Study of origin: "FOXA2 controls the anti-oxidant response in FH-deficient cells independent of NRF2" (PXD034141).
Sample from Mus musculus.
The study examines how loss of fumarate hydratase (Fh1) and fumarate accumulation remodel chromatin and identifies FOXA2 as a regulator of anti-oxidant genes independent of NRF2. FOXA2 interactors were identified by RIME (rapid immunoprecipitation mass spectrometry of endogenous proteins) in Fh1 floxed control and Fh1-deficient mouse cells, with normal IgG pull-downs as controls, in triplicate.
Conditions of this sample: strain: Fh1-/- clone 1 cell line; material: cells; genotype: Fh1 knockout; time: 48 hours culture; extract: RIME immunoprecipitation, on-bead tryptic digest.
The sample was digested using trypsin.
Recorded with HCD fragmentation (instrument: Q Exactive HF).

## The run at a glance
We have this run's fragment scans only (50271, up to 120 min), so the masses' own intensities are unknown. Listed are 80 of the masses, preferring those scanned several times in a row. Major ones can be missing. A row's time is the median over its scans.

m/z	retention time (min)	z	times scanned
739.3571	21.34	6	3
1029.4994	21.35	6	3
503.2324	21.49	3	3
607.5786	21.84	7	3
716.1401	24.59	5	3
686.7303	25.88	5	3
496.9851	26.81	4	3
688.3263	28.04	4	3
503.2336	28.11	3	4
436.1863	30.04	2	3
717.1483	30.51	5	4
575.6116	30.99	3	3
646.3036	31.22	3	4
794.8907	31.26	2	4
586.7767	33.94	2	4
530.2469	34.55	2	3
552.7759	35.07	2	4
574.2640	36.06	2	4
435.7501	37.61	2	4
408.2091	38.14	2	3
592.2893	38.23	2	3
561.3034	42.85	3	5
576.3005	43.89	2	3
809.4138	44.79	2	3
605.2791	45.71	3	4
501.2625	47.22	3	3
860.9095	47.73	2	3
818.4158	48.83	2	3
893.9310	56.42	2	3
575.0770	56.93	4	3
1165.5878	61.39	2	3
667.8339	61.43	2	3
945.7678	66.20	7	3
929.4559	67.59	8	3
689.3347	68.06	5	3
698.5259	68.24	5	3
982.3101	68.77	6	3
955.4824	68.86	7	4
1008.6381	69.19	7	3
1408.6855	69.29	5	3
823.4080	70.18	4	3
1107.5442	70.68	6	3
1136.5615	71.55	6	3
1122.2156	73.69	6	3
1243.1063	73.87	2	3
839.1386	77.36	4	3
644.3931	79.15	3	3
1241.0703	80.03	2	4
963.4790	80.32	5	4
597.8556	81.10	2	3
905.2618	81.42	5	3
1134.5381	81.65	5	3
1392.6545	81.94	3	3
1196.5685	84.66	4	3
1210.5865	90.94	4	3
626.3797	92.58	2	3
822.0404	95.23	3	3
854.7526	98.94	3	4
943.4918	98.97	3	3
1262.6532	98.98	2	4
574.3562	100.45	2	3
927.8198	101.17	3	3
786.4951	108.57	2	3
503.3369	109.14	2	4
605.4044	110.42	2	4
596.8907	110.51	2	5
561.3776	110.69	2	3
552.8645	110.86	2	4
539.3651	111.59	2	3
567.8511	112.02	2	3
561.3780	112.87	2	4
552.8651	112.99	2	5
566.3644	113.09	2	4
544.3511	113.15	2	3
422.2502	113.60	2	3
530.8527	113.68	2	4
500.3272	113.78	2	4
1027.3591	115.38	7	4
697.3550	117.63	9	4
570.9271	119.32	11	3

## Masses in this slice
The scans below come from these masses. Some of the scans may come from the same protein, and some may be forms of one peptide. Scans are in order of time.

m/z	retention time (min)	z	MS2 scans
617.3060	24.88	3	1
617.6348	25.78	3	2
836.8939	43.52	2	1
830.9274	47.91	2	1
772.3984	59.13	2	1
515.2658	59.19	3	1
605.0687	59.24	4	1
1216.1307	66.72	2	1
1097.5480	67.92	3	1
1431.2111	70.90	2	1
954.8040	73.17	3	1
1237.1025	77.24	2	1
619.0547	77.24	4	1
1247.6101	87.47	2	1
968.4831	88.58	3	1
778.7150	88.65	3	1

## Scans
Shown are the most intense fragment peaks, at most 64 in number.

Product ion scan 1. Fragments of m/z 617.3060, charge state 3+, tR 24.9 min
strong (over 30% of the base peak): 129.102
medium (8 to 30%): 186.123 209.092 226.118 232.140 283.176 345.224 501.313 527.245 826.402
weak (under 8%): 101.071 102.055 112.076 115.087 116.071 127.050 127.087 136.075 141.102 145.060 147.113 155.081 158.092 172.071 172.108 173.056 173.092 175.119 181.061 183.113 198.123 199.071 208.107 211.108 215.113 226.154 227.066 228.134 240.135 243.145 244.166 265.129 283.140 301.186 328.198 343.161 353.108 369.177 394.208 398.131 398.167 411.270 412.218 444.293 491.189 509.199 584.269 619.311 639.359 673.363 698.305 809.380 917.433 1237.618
ID: unassigned

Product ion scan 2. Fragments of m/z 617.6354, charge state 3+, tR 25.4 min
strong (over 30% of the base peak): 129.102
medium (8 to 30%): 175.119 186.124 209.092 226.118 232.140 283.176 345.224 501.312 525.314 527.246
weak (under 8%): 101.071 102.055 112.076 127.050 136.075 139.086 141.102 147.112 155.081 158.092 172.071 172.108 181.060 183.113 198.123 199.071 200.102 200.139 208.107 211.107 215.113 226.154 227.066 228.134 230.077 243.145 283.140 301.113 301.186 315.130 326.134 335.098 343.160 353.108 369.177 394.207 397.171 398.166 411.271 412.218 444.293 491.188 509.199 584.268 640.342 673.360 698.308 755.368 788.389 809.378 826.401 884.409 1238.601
ID: LNDAQAPKEEDN[Ammonia-loss]NKPGK (confidence 20%) or LNDAQAPKEEDNN[Ammonia-loss]KPGK (confidence 15%)
The doubt is over which residue is modified.
Protein: Immunoglobulin G-binding protein A (spa, P38507, Staphylococcus aureus), a common contaminant, if the peptide is right
Fragment matches for the leading candidate: 129.102: y1-H2O | 283.176: y3-H2O | 186.124: y2-H2O | 411.271: y4-H2O | 343.160: b3 | 640.342: y6 | 211.107: b2-NH3 | 301.186: y3 | 1238.601: y11 | 228.134: b2 | 102.055: Imm-E | 884.409: y8 | 101.071: Imm-Q | 200.139: a2 | 755.368: y7 | 326.134: b3-NH3 | 397.171: b4-NH3 | 147.112: y1

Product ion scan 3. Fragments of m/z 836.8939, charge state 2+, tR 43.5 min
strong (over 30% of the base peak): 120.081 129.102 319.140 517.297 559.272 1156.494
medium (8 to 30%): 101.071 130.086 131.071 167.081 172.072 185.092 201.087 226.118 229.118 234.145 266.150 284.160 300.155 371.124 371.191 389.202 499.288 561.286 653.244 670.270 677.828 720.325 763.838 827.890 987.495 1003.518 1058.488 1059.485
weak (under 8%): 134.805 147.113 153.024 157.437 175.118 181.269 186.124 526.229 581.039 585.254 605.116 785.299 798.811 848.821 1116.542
ID: NGFIQSLKDDPSVSK, carrying a calcium ion in place of two protons (+37.947 Da) at an undetermined site (confidence 90%)
Protein: Immunoglobulin G-binding protein A (spa, P38507, Staphylococcus aureus), a common contaminant
Fragment matches: 517.297: y5 | 129.102: y1-H2O | 120.081: Imm-F | 1156.494: b10 | 319.140: b3 | 234.145: y2 | 499.288: y5-H2O | 827.890: prec-H2O++ | 1003.518: b9 | 653.244: y6-NH3 | 670.270: y6 | 720.325: b13++ | 371.191: int. PSVS | 266.150: int. PSV-H2O | 167.081: int. PS-H2O | 677.828: y12++ | 284.160: int. PSV | 172.072: b2 | 763.838: b14++ | 130.086: y1-NH3 | 101.071: Imm-Q | 185.092: int. PS | 785.299: y7 | 147.113: y1

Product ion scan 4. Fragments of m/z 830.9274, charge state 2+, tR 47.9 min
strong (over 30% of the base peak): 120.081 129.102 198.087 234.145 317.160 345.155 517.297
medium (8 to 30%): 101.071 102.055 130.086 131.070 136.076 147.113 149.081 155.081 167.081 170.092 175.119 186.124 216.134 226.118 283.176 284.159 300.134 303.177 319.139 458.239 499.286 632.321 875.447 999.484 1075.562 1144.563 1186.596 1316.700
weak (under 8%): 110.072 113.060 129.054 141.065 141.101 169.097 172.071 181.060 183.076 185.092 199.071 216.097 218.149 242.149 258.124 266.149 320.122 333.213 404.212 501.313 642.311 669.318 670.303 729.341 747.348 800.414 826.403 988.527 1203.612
Relative to scan 3, this peptide measures about 11.93 Da lighter. Shared peaks include that scan's y1, y2 and y5. Shifted by that mass: that scan's b10 to 1144.563.
ID: [Delta:H(2)C(2)]-NGFIQSLKDDPSVSK (confidence 90%)
Protein: Immunoglobulin G-binding protein A (spa, P38507, Staphylococcus aureus), a common contaminant
Fragment matches: 129.102: y1-H2O | 517.297: y5 | 345.155: b3 | 198.087: b2 | 317.160: a3 | 234.145: y2 | 120.081: Imm-F | 1144.563: b10 | 147.113: y1 | 1075.562: y10 | 458.239: b4 | 170.092: a2 | 130.086: y1-NH3 | 216.134: y2-H2O | 101.071: Imm-Q | 1186.596: y11-NH3 | 499.286: y5-H2O | 167.081: int. PS-H2O | 875.447: y8 | 1316.700: y12 | 632.321: y6 | 284.159: int. PSV | 988.527: y9 | 1203.612: y11 | 242.149: int. IQ | 333.213: y3 | 181.060: b2-NH3 | 266.149: int. PSV-H2O | 747.348: y7 | 729.341: y7-H2O | 185.092: int. PS | 216.097: int. QS | 141.065: b1

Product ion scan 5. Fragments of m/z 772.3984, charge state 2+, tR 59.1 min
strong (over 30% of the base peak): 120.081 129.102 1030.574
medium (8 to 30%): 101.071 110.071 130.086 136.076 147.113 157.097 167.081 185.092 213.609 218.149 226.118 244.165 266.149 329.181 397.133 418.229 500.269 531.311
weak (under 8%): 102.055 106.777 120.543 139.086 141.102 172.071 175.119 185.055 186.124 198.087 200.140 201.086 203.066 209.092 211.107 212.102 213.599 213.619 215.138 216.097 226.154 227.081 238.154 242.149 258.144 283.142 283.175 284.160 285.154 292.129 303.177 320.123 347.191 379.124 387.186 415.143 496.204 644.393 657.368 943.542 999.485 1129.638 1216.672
ID: DDPSVSK[Acetyl]EILAEAK (confidence 90%)
Protein: Immunoglobulin G-binding protein A (spa, P38507, Staphylococcus aureus), a common contaminant
Fragment matches: 129.102: y1-H2O | 1030.574: y9 | 397.133: b4-H2O | 218.149: y2 | 531.311: y5 | 147.113: y1 | 418.229: y4 | 266.149: int. PSV-H2O | 130.086: y1-NH3 | 329.181: y3-H2O | 500.269: int. SK[Acetyl]EI | 943.542: y8 | 387.186: int. SK[Acetyl]E | 1129.638: y10 | 1216.672: y11 | 200.140: y2-H2O | 644.393: y6 | 347.191: y3 | 284.160: int. PSV | 496.204: b5-H2O | 657.368: y12++ | 415.143: b4 | 203.066: a2 | 102.055: Imm-E

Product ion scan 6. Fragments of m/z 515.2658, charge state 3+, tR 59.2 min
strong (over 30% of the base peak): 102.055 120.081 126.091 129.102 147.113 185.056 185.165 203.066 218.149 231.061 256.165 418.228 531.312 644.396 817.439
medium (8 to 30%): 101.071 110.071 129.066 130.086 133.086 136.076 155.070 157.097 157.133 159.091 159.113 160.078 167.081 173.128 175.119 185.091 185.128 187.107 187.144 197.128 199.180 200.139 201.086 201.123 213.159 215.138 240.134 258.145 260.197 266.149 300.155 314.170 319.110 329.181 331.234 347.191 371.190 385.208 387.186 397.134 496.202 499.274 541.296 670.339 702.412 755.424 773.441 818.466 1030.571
Same neutral mass as scan 5, at another charge and at about the same time. The peaks in common include scan 5's y1, y2, y3, y4, y5, y6 and y9.
ID: DDPSVSK[Acetyl]EILAEAK (confidence 90%)
Protein: Immunoglobulin G-binding protein A (spa, P38507, Staphylococcus aureus), a common contaminant
Fragment matches: 129.102: y1-H2O | 126.091: Imm-K(ac)-NH3 | 531.312: y5 | 218.149: y2 | 418.228: y4 | 147.113: y1 | 203.066: a2 | 231.061: b2 | 644.396: y6 | 102.055: Imm-E | 773.441: y7 | 130.086: y1-NH3 | 329.181: y3-H2O | 670.339: int. PSVSK[Acetyl]E | 201.123: y2-NH3 | 397.134: b4-H2O | 347.191: y3 | 1030.571: y9 | 314.170: int. LAE | 387.186: int. SK[Acetyl]E | 496.202: b5-H2O | 385.208: int. LAEA | 371.190: int. PSVS | 541.296: int. PSVSK[Acetyl] | 200.139: y2-H2O | 755.424: y7-H2O

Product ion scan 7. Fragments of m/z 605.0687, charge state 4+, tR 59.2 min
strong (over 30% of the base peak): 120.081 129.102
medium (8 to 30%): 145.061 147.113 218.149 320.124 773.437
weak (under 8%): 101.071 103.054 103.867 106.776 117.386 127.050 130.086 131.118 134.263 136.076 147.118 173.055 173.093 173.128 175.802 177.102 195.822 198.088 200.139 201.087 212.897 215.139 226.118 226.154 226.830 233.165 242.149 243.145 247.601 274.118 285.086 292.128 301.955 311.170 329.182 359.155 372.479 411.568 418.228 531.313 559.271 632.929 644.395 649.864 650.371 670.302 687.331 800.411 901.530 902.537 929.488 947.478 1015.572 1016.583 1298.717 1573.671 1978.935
ID: NGFIQSLK[Formyl]DDPSVSKEILAEAK (confidence 10%) or [Formyl]-NGFIQSLKDDPSVSKEILAEAK (confidence 10%) or NGFIQSLKDDPSVS[Formyl]KEILAEAK (confidence 5%) or NGFIQSLKDDPS[Formyl]VSKEILAEAK (confidence 5%)
The doubt is over which residue is modified.
Protein: Immunoglobulin G-binding protein A (spa, P38507, Staphylococcus aureus), a common contaminant, if the peptide is right
Fragment matches for the leading candidate: 120.081: Imm-F | 129.102: y1-H2O | 218.149: y2 | 773.437: y7 | 147.113: y1 | 329.182: y3-H2O | 242.149: int. IQ | 644.395: y6 | 130.086: y1-NH3 | 418.228: y4 | 531.313: y5 | 101.071: Imm-Q | 200.139: y2-H2O | 901.530: y8 | 201.087: int. AE | 929.488: y17++ | 173.093: int. AE-CO

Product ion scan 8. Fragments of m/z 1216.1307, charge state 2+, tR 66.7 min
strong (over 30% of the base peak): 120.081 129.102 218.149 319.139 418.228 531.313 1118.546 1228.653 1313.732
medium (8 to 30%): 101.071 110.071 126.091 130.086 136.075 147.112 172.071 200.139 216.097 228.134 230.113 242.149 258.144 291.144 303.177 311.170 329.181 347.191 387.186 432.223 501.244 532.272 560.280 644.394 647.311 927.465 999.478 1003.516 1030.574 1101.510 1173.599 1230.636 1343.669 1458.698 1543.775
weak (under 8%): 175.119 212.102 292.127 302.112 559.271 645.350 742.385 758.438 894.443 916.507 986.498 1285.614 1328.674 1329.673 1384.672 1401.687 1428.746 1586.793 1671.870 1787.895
Relative to scan 5, the neutral mass is about 887.46 Da heavier. Shared peaks include that scan's y1, y2, y3, y4, y5, y6 and y9.
ID: NGFIQSLKDDPSVSK[Acetyl]EILAEAK (confidence 90%)
Protein: Immunoglobulin G-binding protein A (spa, P38507, Staphylococcus aureus), a common contaminant
Fragment matches: 319.139: b3 | 120.081: Imm-F | 129.102: y1-H2O | 1118.546: b10 | 418.228: y4 | 1313.732: y12 | 531.313: y5 | 218.149: y2 | 329.181: y3-H2O | 432.223: b4 | 147.112: y1 | 172.071: b2 | 130.086: y1-NH3 | 644.394: y6 | 347.191: y3 | 1003.516: b9 | 1543.775: y14 | 258.144: int. SK[Acetyl] | 1030.574: y9 | 387.186: int. SK[Acetyl]E | 126.091: Imm-K(ac)-NH3 | 1101.510: b10-NH3 | 200.139: y2-H2O | 242.149: int. IQ | 216.097: int. QS | 647.311: b6 | 101.071: Imm-Q | 291.144: a3 | 560.280: b5 | 894.443: b16++ | 1401.687: b13 | 1671.870: y15 | 1787.895: b16 | 1285.614: b12-NH3 | 1384.672: b13-NH3 | 302.112: b3-NH3 | 1428.746: y13 | 986.498: b9-NH3 | 742.385: b7-H2O

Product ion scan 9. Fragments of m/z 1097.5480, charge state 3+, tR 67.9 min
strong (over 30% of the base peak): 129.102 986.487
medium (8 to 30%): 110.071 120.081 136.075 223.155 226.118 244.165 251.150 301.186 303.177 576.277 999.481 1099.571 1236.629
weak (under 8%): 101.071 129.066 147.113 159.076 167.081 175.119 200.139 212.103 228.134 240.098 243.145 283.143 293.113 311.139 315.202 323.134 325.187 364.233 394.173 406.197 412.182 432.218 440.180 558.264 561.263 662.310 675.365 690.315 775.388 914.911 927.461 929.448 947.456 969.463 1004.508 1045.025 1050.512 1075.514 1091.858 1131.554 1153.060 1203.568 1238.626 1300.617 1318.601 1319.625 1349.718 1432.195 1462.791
ID: ADNKFNKEQQN[Deamidated]AFYEILHLPNLTEEQR (confidence 95%)
Protein: Immunoglobulin G-binding protein A (spa, P38507, Staphylococcus aureus), a common contaminant
Fragment matches: 986.487: y8 | 110.071: Imm-H | 1099.571: y9 | 1236.629: y10 | 251.150: int. LH | 303.177: y2 | 120.081: Imm-F | 223.155: int. LH-CO | 136.075: Imm-Y | 576.277: b5 | 1349.718: y11 | 364.233: int. ILH | 1153.060: b19++ | 293.113: int. YE | 558.264: b5-H2O | 212.103: int. PN | 929.448: b8-H2O | 243.145: int. NK | 101.071: Imm-Q | 690.315: b6 | 175.119: y1 | 662.310: y5 | 228.134: int. NL | 1318.601: b11 | 200.139: int. NL-CO | 914.911: b15++ | 283.143: int. FY-CO | 406.197: int. YEI | 1462.791: y12 | 561.263: y4 | 947.456: b8 | 432.218: y3 | 1203.568: b10 | 675.365: y11++ | 311.139: int. FY | 1075.514: b9 | 159.076: a2 | 1091.858: prec-NH3+++ | 969.463: y8-NH3 | 440.180: int. FYE | 775.388: y6 | 412.182: b4-NH3 | 325.187: int. LPN

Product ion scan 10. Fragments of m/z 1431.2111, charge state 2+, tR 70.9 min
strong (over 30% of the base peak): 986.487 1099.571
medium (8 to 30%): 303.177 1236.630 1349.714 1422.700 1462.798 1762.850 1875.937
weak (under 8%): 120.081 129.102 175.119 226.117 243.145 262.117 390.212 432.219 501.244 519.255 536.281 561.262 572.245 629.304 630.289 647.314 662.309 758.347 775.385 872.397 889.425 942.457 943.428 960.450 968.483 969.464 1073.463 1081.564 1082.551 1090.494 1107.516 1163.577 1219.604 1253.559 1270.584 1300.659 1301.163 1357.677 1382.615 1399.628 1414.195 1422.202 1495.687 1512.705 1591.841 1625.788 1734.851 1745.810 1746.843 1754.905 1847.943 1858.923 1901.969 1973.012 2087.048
Against scan 9, the neutral mass is about 429.21 Da lighter. Recurring here: that scan's y3, y4, y5, y8, y9, y10, y11 and y12.
ID: FNKEQQNAFYEILHLPNLTEEQR (confidence 99%)
Protein: Immunoglobulin G-binding protein A (spa, P38507, Staphylococcus aureus), a common contaminant
Fragment matches: 986.487: y8 | 1099.571: y9 | 1236.630: y10 | 1349.714: y11 | 1875.937: b15 | 303.177: y2 | 1422.700: prec-NH3++ | 1462.798: y12 | 1762.850: b14 | 662.309: y5 | 432.219: y3 | 1754.905: y14 | 1591.841: y13 | 175.119: y1 | 1901.969: y15 | 519.255: b4 | 969.464: y8-NH3 | 501.244: b4-H2O | 1399.628: b11 | 1625.788: b13 | 1512.705: b12 | 561.262: y4 | 647.314: b5 | 960.450: b8 | 2087.048: b17 | 1847.943: a15 | 1858.923: b15-NH3 | 120.081: Imm-F | 1107.516: b9 | 1734.851: a14 | 1270.584: b10 | 1422.202: prec-H2O++ | 1301.163: y21++ iso1 | 1745.810: b14-NH3 | 262.117: b2 | 968.483: y8-H2O | 1090.494: b9-NH3 | 1082.551: y9-NH3 | 943.428: b8-NH3 | 630.289: b5-NH3 | 390.212: b3 | 1495.687: b12-NH3 | 1219.604: y10-NH3 | 243.145: int. NK | 1163.577: y19-NH3++ | 758.347: b6-NH3 | 1081.564: y9-H2O | 629.304: b5-H2O | 1253.559: b10-NH3 | 1300.659: y21++ | 1357.677: y22++

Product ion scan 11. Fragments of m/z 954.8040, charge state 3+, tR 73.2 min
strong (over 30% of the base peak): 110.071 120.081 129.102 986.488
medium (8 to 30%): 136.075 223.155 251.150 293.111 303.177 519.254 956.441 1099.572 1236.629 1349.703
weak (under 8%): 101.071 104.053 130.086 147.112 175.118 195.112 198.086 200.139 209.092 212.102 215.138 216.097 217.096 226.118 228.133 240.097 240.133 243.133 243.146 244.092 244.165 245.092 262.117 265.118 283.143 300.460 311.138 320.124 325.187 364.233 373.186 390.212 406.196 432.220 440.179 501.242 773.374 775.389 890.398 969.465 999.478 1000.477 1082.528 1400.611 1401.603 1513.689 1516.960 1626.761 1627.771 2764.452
Against scan 10, this peptide measures about 0.98 Da heavier. The peaks in common include scan 10's b4, y1, y2, y3, y8, y9, y10 and y11. Shifted by that mass: that scan's b11 to 1400.611, b12 to 1513.689, b13 to 1626.761.
ID: FNKEQQN[Deamidated]AFYEILHLPNLTEEQR (confidence 85%) or FNKEQQ[Deamidated]NAFYEILHLPNLTEEQR (confidence 10%) or FNKEQ[Deamidated]QNAFYEILHLPNLTEEQR (confidence 5%)
The doubt is over which residue is modified.
Protein: Immunoglobulin G-binding protein A (spa, P38507, Staphylococcus aureus), a common contaminant
Fragment matches for the leading candidate: 986.488: y8 | 110.071: Imm-H | 120.081: Imm-F | 1099.572: y9 | 136.075: Imm-Y | 1236.629: y10 | 519.254: b4 | 303.177: y2 | 251.150: int. LH | 293.111: int. YE | 223.155: int. LH-CO | 1349.703: y11 | 775.389: y6 | 262.117: b2 | 228.133: int. NL | 364.233: int. ILH | 200.139: int. NL-CO | 432.220: y3 | 212.102: int. PN | 175.118: y1 | 890.398: b7 | 101.071: Imm-Q | 1627.771: b13 iso1 | 373.186: b3-NH3 | 283.143: int. FY-CO | 969.465: y8-NH3 | 440.179: int. FYE | 1513.689: b12 | 406.196: int. YEI | 1401.603: b11 iso1 | 1626.761: b13 | 501.242: b4-H2O | 311.138: int. FY | 390.212: b3 | 265.118: int. YE-CO | 243.146: int. NK | 325.187: int. LPN | 215.138: int. LT | 244.092: int. QN[Deamidated] | 245.092: b2-NH3 | 1400.611: b11 | 243.133: int. EI | 216.097: int. QN[Deamidated]-CO

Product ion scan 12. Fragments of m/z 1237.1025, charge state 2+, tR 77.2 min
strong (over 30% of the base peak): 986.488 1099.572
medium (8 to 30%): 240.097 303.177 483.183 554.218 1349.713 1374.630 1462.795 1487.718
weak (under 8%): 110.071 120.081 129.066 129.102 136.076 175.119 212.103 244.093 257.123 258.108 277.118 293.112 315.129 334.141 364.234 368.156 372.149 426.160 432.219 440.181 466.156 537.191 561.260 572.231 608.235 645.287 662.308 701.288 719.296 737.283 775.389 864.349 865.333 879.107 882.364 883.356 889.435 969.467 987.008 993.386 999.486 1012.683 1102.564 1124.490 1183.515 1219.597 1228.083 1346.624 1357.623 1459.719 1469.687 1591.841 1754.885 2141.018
Against scan 11, this peptide measures about 389.20 Da lighter. Shared peaks include that scan's y1, y2, y3, y6, y8, y9 and y11. Moved by the same mass: scan 11's b12 to 1124.490 (b9 here).
ID: EQQN[Deamidated]AFYEILHLPNLTEEQR (confidence 98%)
Protein: Immunoglobulin G-binding protein A (spa, P38507, Staphylococcus aureus), a common contaminant
Fragment matches: 986.488: y8 | 1099.572: y9 | 1349.713: y11 | 303.177: y2 | 554.218: b5-H2O | 1374.630: b11 | 483.183: b4-H2O | 240.097: b2-H2O | 1487.718: b12 | 1462.795: y12 | 175.119: y1 | 701.288: b6-H2O | 1591.841: y13 | 120.081: Imm-F | 432.219: y3 | 258.108: b2 | 662.308: y5 | 719.296: b6 | 136.076: Imm-Y | 561.260: y4 | 244.093: int. QN[Deamidated] | 315.129: int. QN[Deamidated]A | 293.112: int. YE | 969.467: y8-NH3 | 572.231: b5 | 775.389: y6 | 212.103: int. PN | 882.364: b7 | 257.123: int. QQ | 440.181: int. FYE | 987.008: y16++ | 368.156: b3-H2O | 1219.597: y10-NH3 | 1124.490: b9 | 889.435: y7 | 110.071: Imm-H | 645.287: y5-NH3 | 864.349: b7-H2O | 364.234: int. ILH | 372.149: int. QQN[Deamidated] | 1459.719: a12 | 334.141: int. N[Deamidated]AF | 993.386: b8-H2O | 865.333: b7-NH3

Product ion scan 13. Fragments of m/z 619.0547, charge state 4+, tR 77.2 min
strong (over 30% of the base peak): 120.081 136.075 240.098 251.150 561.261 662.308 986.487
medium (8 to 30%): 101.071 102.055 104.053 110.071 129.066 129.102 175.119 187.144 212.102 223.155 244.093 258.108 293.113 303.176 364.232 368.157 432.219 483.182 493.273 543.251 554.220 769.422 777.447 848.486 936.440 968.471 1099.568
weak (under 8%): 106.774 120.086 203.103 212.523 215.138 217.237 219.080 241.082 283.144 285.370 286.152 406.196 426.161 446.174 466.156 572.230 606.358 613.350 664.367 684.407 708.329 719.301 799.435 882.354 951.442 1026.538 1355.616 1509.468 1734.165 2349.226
The same neutral mass as scan 12, at another charge and at about the same time. Shared peaks include scan 12's b7, y1, y2, y3, y4, y5, y8 and y9.
ID: EQQN[Deamidated]AFYEILHLPNLTEEQR (confidence 98%)
Protein: Immunoglobulin G-binding protein A (spa, P38507, Staphylococcus aureus), a common contaminant
Fragment matches: 120.081: Imm-F | 136.075: Imm-Y | 561.261: y4 | 986.487: y8 | 662.308: y5 | 240.098: b2-H2O | 251.150: int. LH | 110.071: Imm-H | 432.219: y3 | 303.176: y2 | 364.232: int. ILH | 101.071: Imm-Q | 483.182: b4-H2O | 175.119: y1 | 102.055: a1 | 212.102: int. PN | 223.155: int. LH-CO | 293.113: int. YE | 244.093: int. QN[Deamidated] | 368.157: b3-H2O | 554.220: b5-H2O | 258.108: b2 | 187.144: int. LT-CO | 1099.568: y9 | 493.273: int. EILH | 968.471: y8-H2O | 543.251: y4-H2O | 572.230: b5 | 215.138: int. LT | 286.152: y2-NH3 | 241.082: b2-NH3 | 882.354: b7 | 719.301: b6 | 406.196: int. YEI

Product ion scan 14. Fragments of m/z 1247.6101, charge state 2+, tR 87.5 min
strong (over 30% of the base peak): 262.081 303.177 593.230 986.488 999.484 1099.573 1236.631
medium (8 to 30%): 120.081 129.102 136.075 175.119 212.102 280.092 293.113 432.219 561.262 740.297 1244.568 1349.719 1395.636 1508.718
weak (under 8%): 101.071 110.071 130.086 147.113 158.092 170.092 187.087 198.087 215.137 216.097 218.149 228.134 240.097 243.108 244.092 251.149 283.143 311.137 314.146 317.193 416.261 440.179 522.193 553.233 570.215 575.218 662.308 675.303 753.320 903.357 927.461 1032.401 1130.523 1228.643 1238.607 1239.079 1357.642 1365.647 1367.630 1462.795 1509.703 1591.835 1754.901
Relative to scan 12, the neutral mass is about 21.02 Da heavier. Recurring here: scan 12's y3, y4, y5, y8, y9, y11, y12 and y13. Moved by the same mass: scan 12's b6 to 740.297, b11 to 1395.636, b12 to 1508.718.
ID: EQQNAFYEILHLPNLTEEQR plus a sodium ion in place of a proton (+21.982 Da), site not determined (confidence 90%)
Protein: Immunoglobulin G-binding protein A (spa, P38507, Staphylococcus aureus), a common contaminant
Fragment matches: 986.488: y8 | 593.230: b5 | 262.081: b2-H2O | 303.177: y2 | 1099.573: y9 | 1236.631: y10 | 280.092: b2 | 120.081: Imm-F | 175.119: y1 | 1349.719: y11 | 740.297: b6 | 432.219: y3 | 1395.636: b11 | 1508.718: b12 | 136.075: Imm-Y | 293.113: int. YE | 561.262: y4 | 212.102: int. PN | 101.071: Imm-Q | 575.218: b5-H2O | 662.308: y5 | 110.071: Imm-H | 1238.607: prec-H2O++ | 1462.795: y12 | 522.193: b4 | 1591.835: y13 | 314.146: int. QNA | 1032.401: b8 | 440.179: int. FYE | 228.134: int. NL | 903.357: b7 | 311.137: int. FY | 158.092: y1-NH3 | 251.149: int. LH | 1239.079: prec-NH3++ | 283.143: int. FY-CO | 243.108: int. QN | 1367.630: a11 | 1754.901: y14 | 215.137: int. LT

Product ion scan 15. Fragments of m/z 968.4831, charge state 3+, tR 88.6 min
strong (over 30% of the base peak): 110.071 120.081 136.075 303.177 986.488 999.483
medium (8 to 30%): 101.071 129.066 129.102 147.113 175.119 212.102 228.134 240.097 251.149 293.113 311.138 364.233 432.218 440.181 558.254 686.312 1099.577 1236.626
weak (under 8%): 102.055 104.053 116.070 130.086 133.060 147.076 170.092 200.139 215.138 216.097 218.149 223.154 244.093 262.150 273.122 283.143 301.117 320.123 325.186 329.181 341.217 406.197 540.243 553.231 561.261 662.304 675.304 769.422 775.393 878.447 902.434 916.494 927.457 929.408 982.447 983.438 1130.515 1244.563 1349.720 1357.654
Against scan 10, this peptide measures about 42.02 Da heavier. Shared peaks include scan 10's y1, y2, y5, y8, y9, y10 and y11. Moved by the same mass: that scan's b4 to 561.261.
ID: FNK[Acetyl]EQQNAFYEILHLPNLTEEQR (confidence 50%) or [Acetyl]-FNKEQQNAFYEILHLPNLTEEQR (confidence 35%)
The doubt is over which residue is modified.
Protein: Immunoglobulin G-binding protein A (spa, P38507, Staphylococcus aureus), a common contaminant
Fragment matches for the leading candidate: 986.488: y8 | 120.081: Imm-F | 999.483: b16-NH3++ | 110.071: Imm-H | 136.075: Imm-Y | 303.177: y2 | 1099.577: y9 | 293.113: int. YE | 212.102: int. PN | 1236.626: y10 | 175.119: y1 | 251.149: int. LH | 228.134: int. NL | 440.181: int. FYE | 311.138: int. FY | 432.218: b3 | 101.071: Imm-Q | 364.233: int. ILH | 102.055: Imm-E | 325.186: int. LPN | 283.143: int. FY-CO | 223.154: int. LH-CO | 662.304: y5 | 561.261: b4 | 1349.720: y11 | 215.138: int. LT | 406.197: int. YEI | 775.393: y6 | 329.181: int. NLT | 200.139: int. NL-CO

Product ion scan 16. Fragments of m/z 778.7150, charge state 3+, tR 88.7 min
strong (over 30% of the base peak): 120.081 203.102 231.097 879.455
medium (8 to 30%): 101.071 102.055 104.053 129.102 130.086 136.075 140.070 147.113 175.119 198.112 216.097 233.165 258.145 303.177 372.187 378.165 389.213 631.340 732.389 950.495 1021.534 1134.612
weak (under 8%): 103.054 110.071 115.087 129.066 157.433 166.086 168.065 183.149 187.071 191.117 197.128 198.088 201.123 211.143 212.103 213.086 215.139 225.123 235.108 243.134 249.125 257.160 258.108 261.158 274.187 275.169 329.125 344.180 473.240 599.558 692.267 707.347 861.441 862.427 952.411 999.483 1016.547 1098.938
ID: TEFLSFMNTELAAFTK[Glutaryl]NQK (confidence 90%)
Protein: Protein S100-A11 (S100a11, P50543)
Fragment matches: 120.081: Imm-F | 231.097: b2 | 203.102: a2 | 879.455: y6 | 1021.534: y8 | 950.495: y7 | 732.389: y5 | 129.102: y1-H2O | 378.165: b3 | 389.213: y3 | 147.113: y1 | 102.055: Imm-E | 216.097: int. NT | 130.086: y1-NH3 | 1134.612: y9 | 631.340: y4 | 104.053: Imm-M | 233.165: int. FL-CO | 258.145: y2-NH3 | 101.071: Imm-Q | 372.187: y3-NH3 | 473.240: b4-H2O | 201.123: int. LS | 261.158: int. FL | 235.108: int. SF | 344.180: int. TK[Glutaryl] | 861.441: y6-H2O | 275.169: y2 | 243.134: int. EL | 213.086: b2-H2O | 257.160: y2-H2O | 862.427: y6-NH3 | 198.088: int. NT-H2O | 249.125: int. FT | 215.139: int. EL-CO | 225.123: int. EL-H2O

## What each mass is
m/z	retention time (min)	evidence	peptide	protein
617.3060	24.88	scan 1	not assigned	-
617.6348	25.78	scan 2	LNDAQAPKEEDN[Ammonia-loss]NKPGK (only a guess)	spa of Staphylococcus aureus, a contaminant, if the peptide is right
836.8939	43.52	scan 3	NGFIQSLKDDPSVSK + a calcium ion in place of two protons (+37.947 Da) (site open)	spa of Staphylococcus aureus, a contaminant
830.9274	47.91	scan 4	[Delta:H(2)C(2)]-NGFIQSLKDDPSVSK	spa of Staphylococcus aureus, a contaminant
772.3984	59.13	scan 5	DDPSVSK[Acetyl]EILAEAK	spa of Staphylococcus aureus, a contaminant
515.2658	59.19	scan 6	DDPSVSK[Acetyl]EILAEAK	spa of Staphylococcus aureus, a contaminant
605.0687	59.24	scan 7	NGFIQSLK[Formyl]DDPSVSKEILAEAK (only a guess)	spa of Staphylococcus aureus, a contaminant, if the peptide is right
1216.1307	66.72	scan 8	NGFIQSLKDDPSVSK[Acetyl]EILAEAK	spa of Staphylococcus aureus, a contaminant
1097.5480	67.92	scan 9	ADNKFNKEQQN[Deamidated]AFYEILHLPNLTEEQR	spa of Staphylococcus aureus, a contaminant
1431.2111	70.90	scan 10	FNKEQQNAFYEILHLPNLTEEQR	spa of Staphylococcus aureus, a contaminant
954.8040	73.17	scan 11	FNKEQQN[Deamidated]AFYEILHLPNLTEEQR (site uncertain)	spa of Staphylococcus aureus, a contaminant
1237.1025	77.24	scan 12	EQQN[Deamidated]AFYEILHLPNLTEEQR	spa of Staphylococcus aureus, a contaminant
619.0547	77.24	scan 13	EQQN[Deamidated]AFYEILHLPNLTEEQR	spa of Staphylococcus aureus, a contaminant
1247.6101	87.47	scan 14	EQQNAFYEILHLPNLTEEQR with a sodium ion in place of a proton (+21.982 Da) (unlocalised)	spa of Staphylococcus aureus, a contaminant
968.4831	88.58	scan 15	FNK[Acetyl]EQQNAFYEILHLPNLTEEQR (site uncertain)	spa of Staphylococcus aureus, a contaminant
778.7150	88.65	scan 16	TEFLSFMNTELAAFTK[Glutaryl]NQK	S100a11

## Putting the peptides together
- Scans 3, 4, 5, 6, 8, 9, 10, 11, 12, 13, 14 and 15: 6 peptides of Immunoglobulin G-binding protein A (spa, P38507, Staphylococcus aureus), a common contaminant. These scans cover residues 270-318 of its 508 residues. Scans 2 and 7 may belong here too.